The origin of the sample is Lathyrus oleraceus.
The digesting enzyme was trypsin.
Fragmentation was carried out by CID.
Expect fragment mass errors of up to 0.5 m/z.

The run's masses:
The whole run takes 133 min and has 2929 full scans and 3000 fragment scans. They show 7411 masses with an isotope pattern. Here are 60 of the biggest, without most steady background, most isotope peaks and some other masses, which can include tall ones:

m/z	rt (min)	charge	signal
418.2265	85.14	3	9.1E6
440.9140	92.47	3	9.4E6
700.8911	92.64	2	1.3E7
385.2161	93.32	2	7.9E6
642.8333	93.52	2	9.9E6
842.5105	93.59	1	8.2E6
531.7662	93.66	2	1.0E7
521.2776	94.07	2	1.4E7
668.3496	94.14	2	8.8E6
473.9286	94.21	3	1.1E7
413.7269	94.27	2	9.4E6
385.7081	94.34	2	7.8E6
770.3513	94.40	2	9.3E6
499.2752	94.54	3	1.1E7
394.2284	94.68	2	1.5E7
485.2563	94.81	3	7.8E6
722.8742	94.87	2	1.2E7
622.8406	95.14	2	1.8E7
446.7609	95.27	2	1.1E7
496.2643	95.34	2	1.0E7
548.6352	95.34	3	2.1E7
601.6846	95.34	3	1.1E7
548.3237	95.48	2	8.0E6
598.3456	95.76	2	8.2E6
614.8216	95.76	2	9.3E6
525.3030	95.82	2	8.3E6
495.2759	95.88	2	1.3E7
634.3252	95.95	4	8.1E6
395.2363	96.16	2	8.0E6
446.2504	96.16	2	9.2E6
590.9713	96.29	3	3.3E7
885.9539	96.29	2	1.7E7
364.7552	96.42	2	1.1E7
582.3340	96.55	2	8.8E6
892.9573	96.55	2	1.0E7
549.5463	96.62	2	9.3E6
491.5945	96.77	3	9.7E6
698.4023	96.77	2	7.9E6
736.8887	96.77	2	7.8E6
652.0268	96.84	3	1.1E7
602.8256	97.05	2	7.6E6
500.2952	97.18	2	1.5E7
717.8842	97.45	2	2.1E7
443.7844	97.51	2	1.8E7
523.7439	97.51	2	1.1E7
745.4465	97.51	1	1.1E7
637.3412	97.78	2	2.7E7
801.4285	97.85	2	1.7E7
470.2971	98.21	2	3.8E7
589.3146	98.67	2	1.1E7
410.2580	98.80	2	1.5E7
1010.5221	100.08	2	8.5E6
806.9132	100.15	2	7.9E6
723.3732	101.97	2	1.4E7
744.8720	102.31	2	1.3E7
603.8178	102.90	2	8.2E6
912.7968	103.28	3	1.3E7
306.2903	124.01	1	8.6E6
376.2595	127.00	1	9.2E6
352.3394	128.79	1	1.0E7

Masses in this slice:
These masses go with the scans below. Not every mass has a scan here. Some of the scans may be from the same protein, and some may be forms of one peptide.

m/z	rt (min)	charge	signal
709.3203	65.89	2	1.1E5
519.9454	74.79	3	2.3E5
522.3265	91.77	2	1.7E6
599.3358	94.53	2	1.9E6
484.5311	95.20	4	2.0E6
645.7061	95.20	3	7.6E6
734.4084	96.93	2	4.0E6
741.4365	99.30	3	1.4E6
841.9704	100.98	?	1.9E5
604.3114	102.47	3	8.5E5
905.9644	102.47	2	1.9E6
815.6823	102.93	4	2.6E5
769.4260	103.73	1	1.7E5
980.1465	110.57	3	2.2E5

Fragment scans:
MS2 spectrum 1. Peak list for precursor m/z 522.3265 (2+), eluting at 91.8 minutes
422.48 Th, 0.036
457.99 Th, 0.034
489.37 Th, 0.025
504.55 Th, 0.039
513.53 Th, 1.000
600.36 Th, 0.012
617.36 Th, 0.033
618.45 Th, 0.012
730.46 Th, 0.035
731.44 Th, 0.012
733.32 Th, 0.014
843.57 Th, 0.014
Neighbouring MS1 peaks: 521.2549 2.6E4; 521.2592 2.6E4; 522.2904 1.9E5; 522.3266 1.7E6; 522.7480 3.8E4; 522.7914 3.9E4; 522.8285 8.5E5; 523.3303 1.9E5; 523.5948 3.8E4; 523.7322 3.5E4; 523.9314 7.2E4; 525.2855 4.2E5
Candidates, best first:
1. EALLQTIKK, confident
From: Leghemoglobin Lb5-10 (O48668)
Annotation:
ion	m/z
y4+	489.37
y5+	617.36
y6+	730.46
y7++	422.48
y8++	457.99
parent-H2O++	513.53
y5+ 13C	618.45
y6+ 13C	731.44

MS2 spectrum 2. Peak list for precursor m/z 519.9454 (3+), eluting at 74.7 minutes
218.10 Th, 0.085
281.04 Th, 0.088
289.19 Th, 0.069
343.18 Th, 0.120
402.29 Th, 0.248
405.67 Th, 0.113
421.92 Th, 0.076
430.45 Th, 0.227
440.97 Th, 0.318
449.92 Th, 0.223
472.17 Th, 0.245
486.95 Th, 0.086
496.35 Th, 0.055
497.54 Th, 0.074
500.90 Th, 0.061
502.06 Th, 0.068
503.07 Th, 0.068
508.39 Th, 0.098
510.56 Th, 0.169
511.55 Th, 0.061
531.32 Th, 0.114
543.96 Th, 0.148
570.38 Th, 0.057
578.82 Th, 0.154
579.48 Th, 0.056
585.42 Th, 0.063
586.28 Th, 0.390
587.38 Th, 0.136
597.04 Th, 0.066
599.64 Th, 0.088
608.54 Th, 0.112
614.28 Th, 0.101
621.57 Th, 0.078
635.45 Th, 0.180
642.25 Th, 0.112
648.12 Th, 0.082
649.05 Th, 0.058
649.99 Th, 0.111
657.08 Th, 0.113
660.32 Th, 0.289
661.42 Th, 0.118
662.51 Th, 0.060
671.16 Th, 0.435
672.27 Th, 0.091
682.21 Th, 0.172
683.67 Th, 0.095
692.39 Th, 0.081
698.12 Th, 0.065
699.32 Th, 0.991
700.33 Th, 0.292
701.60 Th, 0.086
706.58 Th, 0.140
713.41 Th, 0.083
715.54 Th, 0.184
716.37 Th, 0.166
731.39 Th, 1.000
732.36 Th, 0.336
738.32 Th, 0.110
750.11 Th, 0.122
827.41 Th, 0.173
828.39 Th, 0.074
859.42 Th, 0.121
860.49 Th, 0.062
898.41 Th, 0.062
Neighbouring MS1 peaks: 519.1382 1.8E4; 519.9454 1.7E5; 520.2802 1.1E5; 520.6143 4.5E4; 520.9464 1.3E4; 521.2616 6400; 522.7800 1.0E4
Candidates, best first:
1. RGEENLKAEEIAAK, confident
From: Remorin (KIW84_045206, A0A9D5ARF5)
Annotation:
ion	m/z
y2+	218.10
y3+	289.19
y4+	402.29
y5+	531.32
y6+	660.32
y7+	731.39
y8+	859.42
y8++	430.45
y9++	486.95
y10++	543.96
y11++	608.54
y13++	701.60
b3+	343.18
b4+	472.17
b5+	586.28
b6+	699.32
b7+	827.41
b8+	898.41
b8++	449.92
b10++	578.82
b11++	635.45
b12++	671.16
b13++	706.58
b8-H2O++	440.97
b5+ 13C	587.38
y6+ 13C	661.42
b6+ 13C	700.33
y7+ 13C	732.36
b7+ 13C	828.39
y8+ 13C	860.49

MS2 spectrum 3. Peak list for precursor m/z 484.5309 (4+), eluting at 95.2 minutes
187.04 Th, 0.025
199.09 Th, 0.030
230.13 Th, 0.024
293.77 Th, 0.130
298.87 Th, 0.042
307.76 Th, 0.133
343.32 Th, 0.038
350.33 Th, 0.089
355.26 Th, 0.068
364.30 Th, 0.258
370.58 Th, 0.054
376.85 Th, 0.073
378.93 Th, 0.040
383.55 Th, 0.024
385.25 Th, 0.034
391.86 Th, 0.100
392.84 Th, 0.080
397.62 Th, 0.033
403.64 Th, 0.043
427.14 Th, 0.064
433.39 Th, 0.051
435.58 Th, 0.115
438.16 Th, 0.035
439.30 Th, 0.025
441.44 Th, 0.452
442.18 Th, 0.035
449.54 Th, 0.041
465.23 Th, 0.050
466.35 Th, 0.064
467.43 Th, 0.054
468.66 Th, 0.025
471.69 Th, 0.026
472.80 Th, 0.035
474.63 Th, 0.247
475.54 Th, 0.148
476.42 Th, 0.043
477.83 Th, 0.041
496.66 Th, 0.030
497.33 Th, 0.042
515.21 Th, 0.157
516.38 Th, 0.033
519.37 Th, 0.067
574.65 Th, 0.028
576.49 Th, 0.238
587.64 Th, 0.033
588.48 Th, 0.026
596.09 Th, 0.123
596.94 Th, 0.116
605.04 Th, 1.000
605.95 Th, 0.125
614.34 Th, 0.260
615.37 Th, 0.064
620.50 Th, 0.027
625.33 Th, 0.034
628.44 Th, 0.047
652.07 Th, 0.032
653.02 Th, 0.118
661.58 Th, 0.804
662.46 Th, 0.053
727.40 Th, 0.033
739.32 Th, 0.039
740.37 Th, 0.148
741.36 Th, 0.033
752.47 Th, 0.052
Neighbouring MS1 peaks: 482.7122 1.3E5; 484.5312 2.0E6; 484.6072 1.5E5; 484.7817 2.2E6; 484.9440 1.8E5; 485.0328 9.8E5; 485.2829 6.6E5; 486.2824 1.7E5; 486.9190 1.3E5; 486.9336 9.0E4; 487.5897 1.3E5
Candidates, best first:
1. TKGEVVLGNATLGAIHVQK, confident
From: a variant or close relative of Leghemoglobin Lb5-10 (O48668)
Annotation:
ion	m/z
y7+	752.47
y11++	576.49
y12++	605.04
y13++	661.58
b2+	230.13
b5+	515.21
b6+	614.34
b6++	307.76
b7+	727.40
b7++	364.30
y14+++ or y9-H2O++	474.63
b5+ 13C	516.38
b6+ 13C	615.37

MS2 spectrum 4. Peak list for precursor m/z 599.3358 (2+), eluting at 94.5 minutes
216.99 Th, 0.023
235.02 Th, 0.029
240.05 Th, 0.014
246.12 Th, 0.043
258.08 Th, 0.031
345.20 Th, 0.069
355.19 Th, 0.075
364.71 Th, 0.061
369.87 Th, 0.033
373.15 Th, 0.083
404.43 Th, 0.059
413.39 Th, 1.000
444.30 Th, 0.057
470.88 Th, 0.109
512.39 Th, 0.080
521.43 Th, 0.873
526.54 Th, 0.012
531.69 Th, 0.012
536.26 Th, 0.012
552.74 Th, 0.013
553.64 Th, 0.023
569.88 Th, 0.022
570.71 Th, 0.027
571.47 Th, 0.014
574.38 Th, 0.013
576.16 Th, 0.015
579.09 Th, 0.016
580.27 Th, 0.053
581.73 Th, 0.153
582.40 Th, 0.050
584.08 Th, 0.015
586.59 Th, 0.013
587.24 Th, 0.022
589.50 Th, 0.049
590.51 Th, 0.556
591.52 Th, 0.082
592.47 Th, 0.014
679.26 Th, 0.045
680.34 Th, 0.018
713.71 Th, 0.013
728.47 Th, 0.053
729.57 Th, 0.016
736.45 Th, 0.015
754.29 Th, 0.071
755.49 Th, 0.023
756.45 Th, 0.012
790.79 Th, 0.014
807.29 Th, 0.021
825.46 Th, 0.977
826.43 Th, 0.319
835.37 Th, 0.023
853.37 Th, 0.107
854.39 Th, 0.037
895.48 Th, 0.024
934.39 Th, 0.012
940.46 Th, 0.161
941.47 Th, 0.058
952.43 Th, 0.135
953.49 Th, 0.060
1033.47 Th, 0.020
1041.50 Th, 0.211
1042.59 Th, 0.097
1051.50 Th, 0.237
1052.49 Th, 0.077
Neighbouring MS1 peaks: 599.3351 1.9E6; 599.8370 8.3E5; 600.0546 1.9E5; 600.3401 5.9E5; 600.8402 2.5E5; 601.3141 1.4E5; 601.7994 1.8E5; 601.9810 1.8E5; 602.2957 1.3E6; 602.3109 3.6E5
Candidates, best first:
1. GVTDPHFVVVK, confident
From: Leghemoglobin Lb5-10 (O48668)
Annotation:
ion	m/z
y2+	246.12
y4+	444.30
y6+	728.47
y6++	364.71
y7+	825.46
y7++	413.39
y8+	940.46
y8++	470.88
y9+	1041.50
y9++	521.43
y10++	570.71
b3+	258.08
b4+	373.15
b7+	754.29
b8+	853.37
b9+	952.43
b10+	1051.50
b4-H2O+	355.19
b8-H2O+	835.37
parent-H2O++	590.51
y6+ 13C	729.57
b7+ 13C	755.49
y7+ 13C	826.43
b8+ 13C	854.39
y8+ 13C	941.47
b9+ 13C	953.49
y9+ 13C	1042.59
b10+ 13C	1052.49

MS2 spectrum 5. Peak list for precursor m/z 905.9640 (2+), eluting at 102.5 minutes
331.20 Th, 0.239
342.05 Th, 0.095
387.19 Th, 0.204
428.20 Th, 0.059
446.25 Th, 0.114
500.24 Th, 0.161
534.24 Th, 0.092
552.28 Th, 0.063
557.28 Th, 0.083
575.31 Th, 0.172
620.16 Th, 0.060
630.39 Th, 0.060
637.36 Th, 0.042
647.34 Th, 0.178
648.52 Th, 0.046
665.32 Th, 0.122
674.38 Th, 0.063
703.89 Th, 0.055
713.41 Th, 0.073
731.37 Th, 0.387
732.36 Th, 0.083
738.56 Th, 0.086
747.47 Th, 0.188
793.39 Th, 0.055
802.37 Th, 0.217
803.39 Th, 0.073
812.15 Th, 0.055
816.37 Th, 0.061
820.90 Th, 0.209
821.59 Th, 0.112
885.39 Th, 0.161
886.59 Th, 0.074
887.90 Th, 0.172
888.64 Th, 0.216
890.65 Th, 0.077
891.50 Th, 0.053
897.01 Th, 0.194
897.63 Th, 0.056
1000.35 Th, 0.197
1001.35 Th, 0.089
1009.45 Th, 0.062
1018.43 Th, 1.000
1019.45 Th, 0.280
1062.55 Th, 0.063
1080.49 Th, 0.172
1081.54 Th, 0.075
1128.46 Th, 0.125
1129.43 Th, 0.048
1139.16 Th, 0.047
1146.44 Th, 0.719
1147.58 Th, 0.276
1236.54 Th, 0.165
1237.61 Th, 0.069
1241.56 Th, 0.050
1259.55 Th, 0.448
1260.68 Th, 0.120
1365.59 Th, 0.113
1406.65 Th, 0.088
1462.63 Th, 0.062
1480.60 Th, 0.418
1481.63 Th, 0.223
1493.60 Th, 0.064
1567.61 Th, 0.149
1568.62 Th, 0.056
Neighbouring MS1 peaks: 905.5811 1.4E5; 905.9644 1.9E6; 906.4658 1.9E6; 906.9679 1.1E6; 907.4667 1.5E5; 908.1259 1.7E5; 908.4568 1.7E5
Candidates, best first:
1. GLFSFLKDTAGVEDSPK, confident
From: Leghemoglobin Lb5-10 (O48668)
Annotation:
ion	m/z
y3+	331.20
y4+	446.25
y5+	575.31
y6+	674.38
y7+	731.37
y8+	802.37
y10+	1018.43
y11+	1146.44
y12+	1259.55
y12++	630.39
y13+	1406.65
y13++	703.89
y14+	1493.60
y14++	747.47
y15++	820.90
b5+	552.28
b6+	665.32
b7+	793.39
b9+	1009.45
b10+	1080.49
b12+	1236.54
b13+	1365.59
b14+	1480.60
b15+	1567.61
y4-H2O+	428.20
y5-H2O+	557.28
y7-H2O+	713.41
y9-H2O+	885.39
y10-H2O+	1000.35
y11-H2O+	1128.46
y12-H2O+	1241.56
b4-H2O+	387.19
b5-H2O+	534.24
b6-H2O+	647.34
b10-H2O+	1062.55
b14-H2O+	1462.63
a6+	637.36
parent-H2O++	897.01
b6-H2O+ 13C	648.52
y7+ 13C	732.36
y8+ 13C	803.39
y10-H2O+ 13C	1001.35
y10+ 13C	1019.45
b10+ 13C	1081.54
y11+ 13C	1147.58
b12+ 13C	1237.61
y12+ 13C	1260.68
b14+ 13C	1481.63
b15+ 13C	1568.62

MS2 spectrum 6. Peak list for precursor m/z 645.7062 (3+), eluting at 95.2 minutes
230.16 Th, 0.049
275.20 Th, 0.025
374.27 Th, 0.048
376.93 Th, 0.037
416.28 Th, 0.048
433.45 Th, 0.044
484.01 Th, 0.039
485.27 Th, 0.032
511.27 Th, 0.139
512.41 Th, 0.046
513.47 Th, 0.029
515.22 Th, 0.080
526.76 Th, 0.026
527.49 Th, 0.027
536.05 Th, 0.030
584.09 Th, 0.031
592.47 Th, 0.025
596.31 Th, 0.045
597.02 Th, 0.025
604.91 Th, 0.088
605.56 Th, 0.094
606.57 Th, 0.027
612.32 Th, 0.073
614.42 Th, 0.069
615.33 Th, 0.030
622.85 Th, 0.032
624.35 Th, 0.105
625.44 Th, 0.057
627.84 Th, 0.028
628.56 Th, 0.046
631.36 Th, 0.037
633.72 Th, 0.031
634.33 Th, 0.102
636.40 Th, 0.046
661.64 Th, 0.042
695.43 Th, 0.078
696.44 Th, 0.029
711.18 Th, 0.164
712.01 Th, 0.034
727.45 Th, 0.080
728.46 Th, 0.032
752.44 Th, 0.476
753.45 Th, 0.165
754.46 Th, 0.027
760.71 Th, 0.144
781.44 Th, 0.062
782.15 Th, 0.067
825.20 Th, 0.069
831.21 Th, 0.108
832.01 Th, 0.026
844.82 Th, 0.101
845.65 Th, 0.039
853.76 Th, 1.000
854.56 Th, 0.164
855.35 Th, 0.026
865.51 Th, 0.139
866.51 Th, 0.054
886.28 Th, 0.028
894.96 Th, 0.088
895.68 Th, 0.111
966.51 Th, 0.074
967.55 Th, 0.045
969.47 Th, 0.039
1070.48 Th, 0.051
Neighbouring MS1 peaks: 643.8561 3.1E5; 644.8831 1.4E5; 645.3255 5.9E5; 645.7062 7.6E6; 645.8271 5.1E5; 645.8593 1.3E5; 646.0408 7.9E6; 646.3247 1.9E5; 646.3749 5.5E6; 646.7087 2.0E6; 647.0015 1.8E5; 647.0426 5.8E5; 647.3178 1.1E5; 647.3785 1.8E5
Same neutral mass as scan 3, in a different charge state and at about the same time. Shared peaks include that scan's b2+, b5+, b6+, b7+, y7+ and y12++.
Candidates, best first:
1. TKGEVVLGNATLGAIHVQK, confident
From: a variant or close relative of Leghemoglobin Lb5-10 (O48668)
Annotation:
ion	m/z
y2+	275.20
y3+	374.27
y4+	511.27
y5+	624.35
y6+	695.43
y7+	752.44
y8+	865.51
y9+	966.51
y12++	604.91
y14++	711.18
y15++	760.71
y17++	853.76
b2+	230.16
b4+	416.28
b5+	515.22
b6+	614.42
b7+	727.45
b10+	969.47
b10++	485.27
b11+	1070.48
b12++	592.47
b16++	781.44
b17++	831.21
b18++	894.96
y4+ 13C	512.41
b6+ 13C	615.33
y6+ 13C	696.44
b7+ 13C	728.46
y7+ 13C	753.45
y8+ 13C	866.51
y9+ 13C	967.55

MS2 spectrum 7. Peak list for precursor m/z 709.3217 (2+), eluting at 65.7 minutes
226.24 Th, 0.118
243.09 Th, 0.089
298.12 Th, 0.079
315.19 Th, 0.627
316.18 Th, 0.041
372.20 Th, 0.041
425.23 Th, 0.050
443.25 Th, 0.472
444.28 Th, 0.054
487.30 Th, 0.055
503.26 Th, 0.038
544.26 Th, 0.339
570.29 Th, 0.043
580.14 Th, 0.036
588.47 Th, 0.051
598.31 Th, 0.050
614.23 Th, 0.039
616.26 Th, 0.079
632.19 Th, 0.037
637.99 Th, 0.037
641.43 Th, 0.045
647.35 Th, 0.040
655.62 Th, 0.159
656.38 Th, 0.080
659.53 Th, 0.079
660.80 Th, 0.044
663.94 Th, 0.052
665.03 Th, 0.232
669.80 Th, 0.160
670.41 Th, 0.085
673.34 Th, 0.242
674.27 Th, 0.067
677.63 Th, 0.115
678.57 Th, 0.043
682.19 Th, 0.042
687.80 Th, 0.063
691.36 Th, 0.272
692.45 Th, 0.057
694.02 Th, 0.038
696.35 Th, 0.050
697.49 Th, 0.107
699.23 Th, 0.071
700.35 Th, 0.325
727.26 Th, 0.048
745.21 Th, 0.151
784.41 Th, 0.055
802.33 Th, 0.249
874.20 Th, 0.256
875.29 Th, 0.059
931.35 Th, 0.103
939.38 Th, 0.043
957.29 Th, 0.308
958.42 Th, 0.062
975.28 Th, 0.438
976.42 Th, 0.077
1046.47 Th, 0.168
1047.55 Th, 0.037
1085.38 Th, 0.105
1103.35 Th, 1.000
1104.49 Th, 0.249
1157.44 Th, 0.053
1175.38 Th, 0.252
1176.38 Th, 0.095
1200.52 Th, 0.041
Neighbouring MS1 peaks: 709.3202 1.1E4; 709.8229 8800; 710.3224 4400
Candidates, best first:
1. IEEDEEETKPQA, confident
From: Proliferating cell nuclear antigen (PCNA, O82134)
Annotation:
ion	m/z
y3+	315.19
y4+	443.25
y5+	544.26
y6+	673.34
y7+	802.33
y8+	931.35
y9+	1046.47
y10+	1175.38
b2+	243.09
b3+	372.20
b5+	616.26
b6+	745.21
b7+	874.20
b8+	975.28
b9+	1103.35
b10+	1200.52
b11++	665.03
y3-NH3+	298.12
y4-H2O+	425.23
y7-H2O+	784.41
y10-H2O+	1157.44
b5-H2O+	598.31
b6-H2O+	727.26
b8-H2O+	957.29
b9-H2O+	1085.38
parent-H2O++	700.35
y4+ 13C	444.28
y6+ 13C	674.27
b7+ 13C	875.29
b8-H2O+ 13C	958.42
b8+ 13C	976.42
y9+ 13C	1047.55
b9+ 13C	1104.49
y10+ 13C	1176.38

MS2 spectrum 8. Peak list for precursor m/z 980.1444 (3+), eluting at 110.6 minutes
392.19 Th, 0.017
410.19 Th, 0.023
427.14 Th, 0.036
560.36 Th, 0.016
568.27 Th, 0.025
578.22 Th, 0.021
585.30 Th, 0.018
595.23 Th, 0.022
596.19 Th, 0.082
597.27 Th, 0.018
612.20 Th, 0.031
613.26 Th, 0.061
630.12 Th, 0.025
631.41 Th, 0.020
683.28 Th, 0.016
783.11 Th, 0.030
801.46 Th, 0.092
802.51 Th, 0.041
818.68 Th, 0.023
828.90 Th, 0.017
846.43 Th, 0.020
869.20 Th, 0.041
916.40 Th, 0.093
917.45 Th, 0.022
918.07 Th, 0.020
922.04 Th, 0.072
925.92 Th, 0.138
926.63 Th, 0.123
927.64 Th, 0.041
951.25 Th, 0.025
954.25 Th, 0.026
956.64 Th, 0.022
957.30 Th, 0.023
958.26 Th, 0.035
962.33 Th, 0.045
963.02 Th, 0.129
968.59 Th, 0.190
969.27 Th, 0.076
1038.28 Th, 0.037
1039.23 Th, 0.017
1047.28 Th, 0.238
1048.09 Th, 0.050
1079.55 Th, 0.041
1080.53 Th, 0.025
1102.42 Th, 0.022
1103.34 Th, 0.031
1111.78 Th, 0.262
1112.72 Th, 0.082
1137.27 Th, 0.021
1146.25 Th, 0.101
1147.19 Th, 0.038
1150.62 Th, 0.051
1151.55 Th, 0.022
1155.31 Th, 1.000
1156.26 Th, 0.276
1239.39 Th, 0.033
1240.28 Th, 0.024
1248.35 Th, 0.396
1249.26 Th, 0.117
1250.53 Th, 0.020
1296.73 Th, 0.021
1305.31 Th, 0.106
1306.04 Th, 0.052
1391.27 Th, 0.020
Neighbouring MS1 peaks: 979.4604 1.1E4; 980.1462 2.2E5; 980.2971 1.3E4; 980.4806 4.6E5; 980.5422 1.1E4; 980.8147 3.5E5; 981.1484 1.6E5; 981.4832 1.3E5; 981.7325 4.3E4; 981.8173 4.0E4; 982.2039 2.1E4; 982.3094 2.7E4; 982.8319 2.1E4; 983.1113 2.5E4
Candidates, best first:
1. ASGNNWSEELNTAWEVAYDGLATAIKK, confident
From: Leghemoglobin Lb5-10 (O48668)
Annotation:
ion	m/z
y8+	801.46
y9+	916.40
y10+	1079.55
y11+	1150.62
y14++	783.11
y17++	925.92
y19++	1047.28
y20++	1111.78
y21++	1155.31
y22++	1248.35
y23++	1305.31
b6+	630.12
b5-NH3+	427.14
b6-H2O+	612.20
b9-H2O+	957.30
b9-NH3+	958.26
y8+ 13C	802.51
y9+ 13C	917.45
y10+ 13C	1080.53
y11+ 13C	1151.55

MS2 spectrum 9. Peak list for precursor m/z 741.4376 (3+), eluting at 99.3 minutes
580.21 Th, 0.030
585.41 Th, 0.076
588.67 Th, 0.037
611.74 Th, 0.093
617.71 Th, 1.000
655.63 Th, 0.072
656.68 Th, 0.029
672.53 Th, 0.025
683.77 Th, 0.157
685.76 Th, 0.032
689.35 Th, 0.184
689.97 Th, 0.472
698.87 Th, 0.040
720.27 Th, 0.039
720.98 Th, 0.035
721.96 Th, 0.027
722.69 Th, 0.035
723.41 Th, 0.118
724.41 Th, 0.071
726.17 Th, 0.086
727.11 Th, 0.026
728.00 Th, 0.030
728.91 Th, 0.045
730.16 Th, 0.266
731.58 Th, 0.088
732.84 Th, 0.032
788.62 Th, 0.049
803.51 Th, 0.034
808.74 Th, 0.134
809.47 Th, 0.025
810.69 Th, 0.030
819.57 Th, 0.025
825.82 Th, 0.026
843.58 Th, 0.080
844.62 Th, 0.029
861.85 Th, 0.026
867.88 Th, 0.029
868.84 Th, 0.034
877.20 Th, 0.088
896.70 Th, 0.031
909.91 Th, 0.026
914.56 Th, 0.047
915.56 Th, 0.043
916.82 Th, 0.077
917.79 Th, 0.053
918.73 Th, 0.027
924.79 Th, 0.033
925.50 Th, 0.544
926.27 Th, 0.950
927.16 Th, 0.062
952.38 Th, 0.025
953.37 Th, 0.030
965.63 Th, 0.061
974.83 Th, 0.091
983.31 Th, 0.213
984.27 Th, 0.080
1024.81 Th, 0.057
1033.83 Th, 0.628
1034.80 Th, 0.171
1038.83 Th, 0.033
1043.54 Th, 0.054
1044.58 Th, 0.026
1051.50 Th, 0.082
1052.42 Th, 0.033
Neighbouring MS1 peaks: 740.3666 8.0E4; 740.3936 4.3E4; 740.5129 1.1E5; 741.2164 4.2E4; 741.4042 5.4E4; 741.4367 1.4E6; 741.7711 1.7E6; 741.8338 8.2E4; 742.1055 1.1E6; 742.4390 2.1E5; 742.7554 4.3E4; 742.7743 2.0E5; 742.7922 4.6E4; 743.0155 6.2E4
Relative to scan 4, the neutral mass is about 1024.63 Da heavier. The peaks in common include that scan's b9+ and b10+. Moved by the same mass, divided by the ion's charge: scan 4's y6++ to 877.20 (y15++ here), y7++ to 925.50 (y16++ here), y8++ to 983.31 (y17++ here), y9++ to 1033.83 (y18++ here).
Candidates, best first:
1. GVTDPHFVVVKEALLQTIKK, confident
From: Leghemoglobin Lb5-10 (O48668)
Annotation:
ion	m/z
y7+	843.58
y8+	914.56
y9+	1043.54
y14++	808.74
y15++	877.20
y16++	925.50
y17++	983.31
y18++	1033.83
b9+	952.38
b10+	1051.50
y16+++ or y5+	617.71
b18++ or y17-NH3++	974.83
y7+ 13C	844.62
y9+ 13C	1044.58
b10+ 13C	1052.42

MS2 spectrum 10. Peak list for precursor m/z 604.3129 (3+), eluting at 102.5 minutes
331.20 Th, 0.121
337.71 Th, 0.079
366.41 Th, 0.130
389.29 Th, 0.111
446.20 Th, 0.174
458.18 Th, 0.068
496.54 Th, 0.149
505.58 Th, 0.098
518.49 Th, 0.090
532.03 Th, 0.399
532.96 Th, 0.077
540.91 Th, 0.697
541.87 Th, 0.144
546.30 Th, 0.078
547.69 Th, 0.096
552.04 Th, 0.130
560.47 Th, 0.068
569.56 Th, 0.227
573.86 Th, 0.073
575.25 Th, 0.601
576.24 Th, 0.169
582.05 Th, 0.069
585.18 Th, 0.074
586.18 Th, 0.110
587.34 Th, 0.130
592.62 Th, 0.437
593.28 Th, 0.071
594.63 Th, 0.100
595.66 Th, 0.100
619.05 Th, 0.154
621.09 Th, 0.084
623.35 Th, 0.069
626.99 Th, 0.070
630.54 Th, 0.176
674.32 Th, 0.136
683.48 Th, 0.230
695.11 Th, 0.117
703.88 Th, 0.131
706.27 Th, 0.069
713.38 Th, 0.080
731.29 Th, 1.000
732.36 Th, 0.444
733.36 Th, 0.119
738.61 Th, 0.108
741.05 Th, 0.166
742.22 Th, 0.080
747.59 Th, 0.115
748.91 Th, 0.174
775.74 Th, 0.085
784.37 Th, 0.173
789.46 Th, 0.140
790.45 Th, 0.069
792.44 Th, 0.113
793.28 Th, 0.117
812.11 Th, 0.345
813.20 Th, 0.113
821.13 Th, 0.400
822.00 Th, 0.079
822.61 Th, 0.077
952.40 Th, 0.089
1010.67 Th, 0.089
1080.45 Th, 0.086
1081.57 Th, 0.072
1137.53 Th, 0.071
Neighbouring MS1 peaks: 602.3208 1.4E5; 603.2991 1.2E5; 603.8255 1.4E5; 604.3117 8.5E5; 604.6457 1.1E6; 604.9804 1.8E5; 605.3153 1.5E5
The same neutral mass as scan 5, in a different charge state and at about the same time. Shared peaks include scan 5's y4+, y5+, y6+, y7+, y12++, y13++, y14++ and y15++.
Candidates, best first:
1. GLFSFLKDTAGVEDSPK, confident
From: Leghemoglobin Lb5-10 (O48668)
Annotation:
ion	m/z
y3+	331.20
y4+	446.20
y5+	575.25
y6+	674.32
y6++	337.71
y7+	731.29
y7++	366.41
y11++	573.86
y12++	630.54
y13++	703.88
y14++	747.59
y15++	821.13
b9++	505.58
b10+	1080.45
b10++	540.91
b11+	1137.53
b11++	569.56
b12++	619.05
b13++	683.48
b14++	741.05
y7-H2O+	713.38
y15-H2O++	812.11
b10-H2O++	532.03
b11-H2O++	560.47
b15++ or y8-H2O+	784.37
y5+ 13C	576.24
y7+ 13C	732.36
b10+ 13C	1081.57

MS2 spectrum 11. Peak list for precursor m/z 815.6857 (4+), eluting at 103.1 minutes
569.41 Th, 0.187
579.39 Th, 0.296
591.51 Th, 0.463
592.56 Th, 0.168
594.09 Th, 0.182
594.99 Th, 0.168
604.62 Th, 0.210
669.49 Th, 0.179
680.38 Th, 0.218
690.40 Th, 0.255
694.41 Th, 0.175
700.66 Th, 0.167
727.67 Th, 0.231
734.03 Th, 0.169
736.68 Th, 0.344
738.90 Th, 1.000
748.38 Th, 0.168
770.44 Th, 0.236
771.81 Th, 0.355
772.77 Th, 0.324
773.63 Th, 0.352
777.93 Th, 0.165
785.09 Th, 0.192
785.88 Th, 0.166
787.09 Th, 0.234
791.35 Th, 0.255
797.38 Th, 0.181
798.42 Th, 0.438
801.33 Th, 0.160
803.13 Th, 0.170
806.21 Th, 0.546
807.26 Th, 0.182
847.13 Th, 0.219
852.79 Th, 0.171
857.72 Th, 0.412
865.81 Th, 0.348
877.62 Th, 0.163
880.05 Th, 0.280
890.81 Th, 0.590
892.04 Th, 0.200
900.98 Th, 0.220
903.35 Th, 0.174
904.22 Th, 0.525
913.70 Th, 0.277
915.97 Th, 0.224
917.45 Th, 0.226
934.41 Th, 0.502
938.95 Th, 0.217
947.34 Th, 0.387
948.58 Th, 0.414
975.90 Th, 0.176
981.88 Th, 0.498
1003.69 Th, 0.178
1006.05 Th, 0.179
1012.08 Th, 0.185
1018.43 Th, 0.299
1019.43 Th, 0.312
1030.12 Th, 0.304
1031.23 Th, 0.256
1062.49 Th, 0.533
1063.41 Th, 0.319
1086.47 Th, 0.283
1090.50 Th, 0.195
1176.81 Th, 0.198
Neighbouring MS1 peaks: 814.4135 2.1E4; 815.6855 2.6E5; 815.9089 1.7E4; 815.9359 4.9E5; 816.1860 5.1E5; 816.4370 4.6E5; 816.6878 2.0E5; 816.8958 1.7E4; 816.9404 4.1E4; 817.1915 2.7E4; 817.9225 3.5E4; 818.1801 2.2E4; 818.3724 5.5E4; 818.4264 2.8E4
Candidates, best first:
1. GLFSFLKDTAGVEDSPKLQAHAEQVFGLVR, confident
From: Leghemoglobin Lb5-10 (O48668)
Annotation:
ion	m/z
y5+	591.51
y6+	690.40
y8+	947.34
y9+	1018.43
y14++	798.42
y15++	847.13
y20++	1090.50
y22++	1176.81
y24+++	865.81
b22+++	771.81
b24+++	857.72
y7-NH3+	801.33
y19++ or b10-H2O+	1062.49
y5+ 13C	592.56

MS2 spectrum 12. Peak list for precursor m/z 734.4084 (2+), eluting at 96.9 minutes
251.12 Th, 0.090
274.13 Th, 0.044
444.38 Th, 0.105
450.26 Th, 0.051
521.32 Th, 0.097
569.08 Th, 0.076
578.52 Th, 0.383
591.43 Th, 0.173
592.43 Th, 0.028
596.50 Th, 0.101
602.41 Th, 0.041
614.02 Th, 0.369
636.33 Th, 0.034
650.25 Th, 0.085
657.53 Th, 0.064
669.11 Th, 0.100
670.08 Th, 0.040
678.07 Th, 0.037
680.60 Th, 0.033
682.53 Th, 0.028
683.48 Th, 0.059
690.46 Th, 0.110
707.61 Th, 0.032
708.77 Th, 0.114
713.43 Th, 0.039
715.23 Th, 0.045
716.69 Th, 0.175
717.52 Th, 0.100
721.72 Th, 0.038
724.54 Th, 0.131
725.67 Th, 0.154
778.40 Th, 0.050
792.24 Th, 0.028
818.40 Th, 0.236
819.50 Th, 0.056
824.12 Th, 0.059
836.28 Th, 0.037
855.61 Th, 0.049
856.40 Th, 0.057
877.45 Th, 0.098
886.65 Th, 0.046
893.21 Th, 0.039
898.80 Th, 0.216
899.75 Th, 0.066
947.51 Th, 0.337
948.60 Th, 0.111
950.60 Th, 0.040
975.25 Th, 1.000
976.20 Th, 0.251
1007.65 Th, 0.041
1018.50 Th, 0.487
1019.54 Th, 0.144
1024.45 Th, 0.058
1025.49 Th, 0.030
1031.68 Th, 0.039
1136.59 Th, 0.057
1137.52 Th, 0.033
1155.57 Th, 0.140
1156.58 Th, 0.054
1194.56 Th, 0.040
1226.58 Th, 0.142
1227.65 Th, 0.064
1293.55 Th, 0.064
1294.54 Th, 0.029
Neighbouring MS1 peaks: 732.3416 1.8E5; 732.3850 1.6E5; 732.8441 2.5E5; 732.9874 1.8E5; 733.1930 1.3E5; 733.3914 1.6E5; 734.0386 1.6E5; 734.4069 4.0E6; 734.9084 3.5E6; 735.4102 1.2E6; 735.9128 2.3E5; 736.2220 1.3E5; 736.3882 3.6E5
Against scan 11, the neutral mass is about 1791.91 Da lighter. Recurring here: scan 11's y5+, y6+, y8+ and y9+.
Candidates, best first:
1. LQAHAEQVFGLVR, confident
From: Leghemoglobin Lb5-10 (O48668)
Annotation:
ion	m/z
y2+	274.13
y4+	444.38
y5+	591.43
y6+	690.46
y7+	818.40
y8+	947.51
y9+	1018.50
y10+	1155.57
y10++	578.52
y11+	1226.58
y11++	614.02
y12++	678.07
b4+	450.26
b5+	521.32
b6+	650.25
b7+	778.40
b8+	877.45
b9+	1024.45
b11+	1194.56
b12+	1293.55
y12-H2O++	669.11
parent-H2O++	725.67
y5+ 13C	592.43
y7+ 13C	819.50
y8+ 13C	948.60
y9+ 13C	1019.54
b9+ 13C	1025.49
y10+ 13C	1156.58
y11+ 13C	1227.65
b12+ 13C	1294.54

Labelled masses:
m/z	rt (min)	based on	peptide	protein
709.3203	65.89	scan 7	IEEDEEETKPQA	PCNA
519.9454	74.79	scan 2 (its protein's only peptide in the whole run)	RGEENLKAEEIAAK	Remorin (A0A9D5ARF5) (rests on one peptide)
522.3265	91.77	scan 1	EALLQTIKK	Leghemoglobin Lb5-10 (O48668)
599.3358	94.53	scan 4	GVTDPHFVVVK	Leghemoglobin Lb5-10 (O48668)
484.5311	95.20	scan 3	TKGEVVLGNATLGAIHVQK	a variant or close relative of Leghemoglobin Lb5-10 (O48668)
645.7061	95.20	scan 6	TKGEVVLGNATLGAIHVQK	a variant or close relative of Leghemoglobin Lb5-10 (O48668)
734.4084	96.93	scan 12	LQAHAEQVFGLVR	Leghemoglobin Lb5-10 (O48668)
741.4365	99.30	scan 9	GVTDPHFVVVKEALLQTIKK	Leghemoglobin Lb5-10 (O48668)
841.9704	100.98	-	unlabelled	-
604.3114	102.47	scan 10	GLFSFLKDTAGVEDSPK	Leghemoglobin Lb5-10 (O48668)
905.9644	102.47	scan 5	GLFSFLKDTAGVEDSPK	Leghemoglobin Lb5-10 (O48668)
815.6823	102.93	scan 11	GLFSFLKDTAGVEDSPKLQAHAEQVFGLVR	Leghemoglobin Lb5-10 (O48668)
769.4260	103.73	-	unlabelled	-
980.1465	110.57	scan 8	ASGNNWSEELNTAWEVAYDGLATAIKK	Leghemoglobin Lb5-10 (O48668)

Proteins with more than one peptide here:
- Scans 1, 3, 4, 5, 6, 8, 9, 10, 11 and 12: 8 peptides of Leghemoglobin Lb5-10 (O48668) or of its close relatives.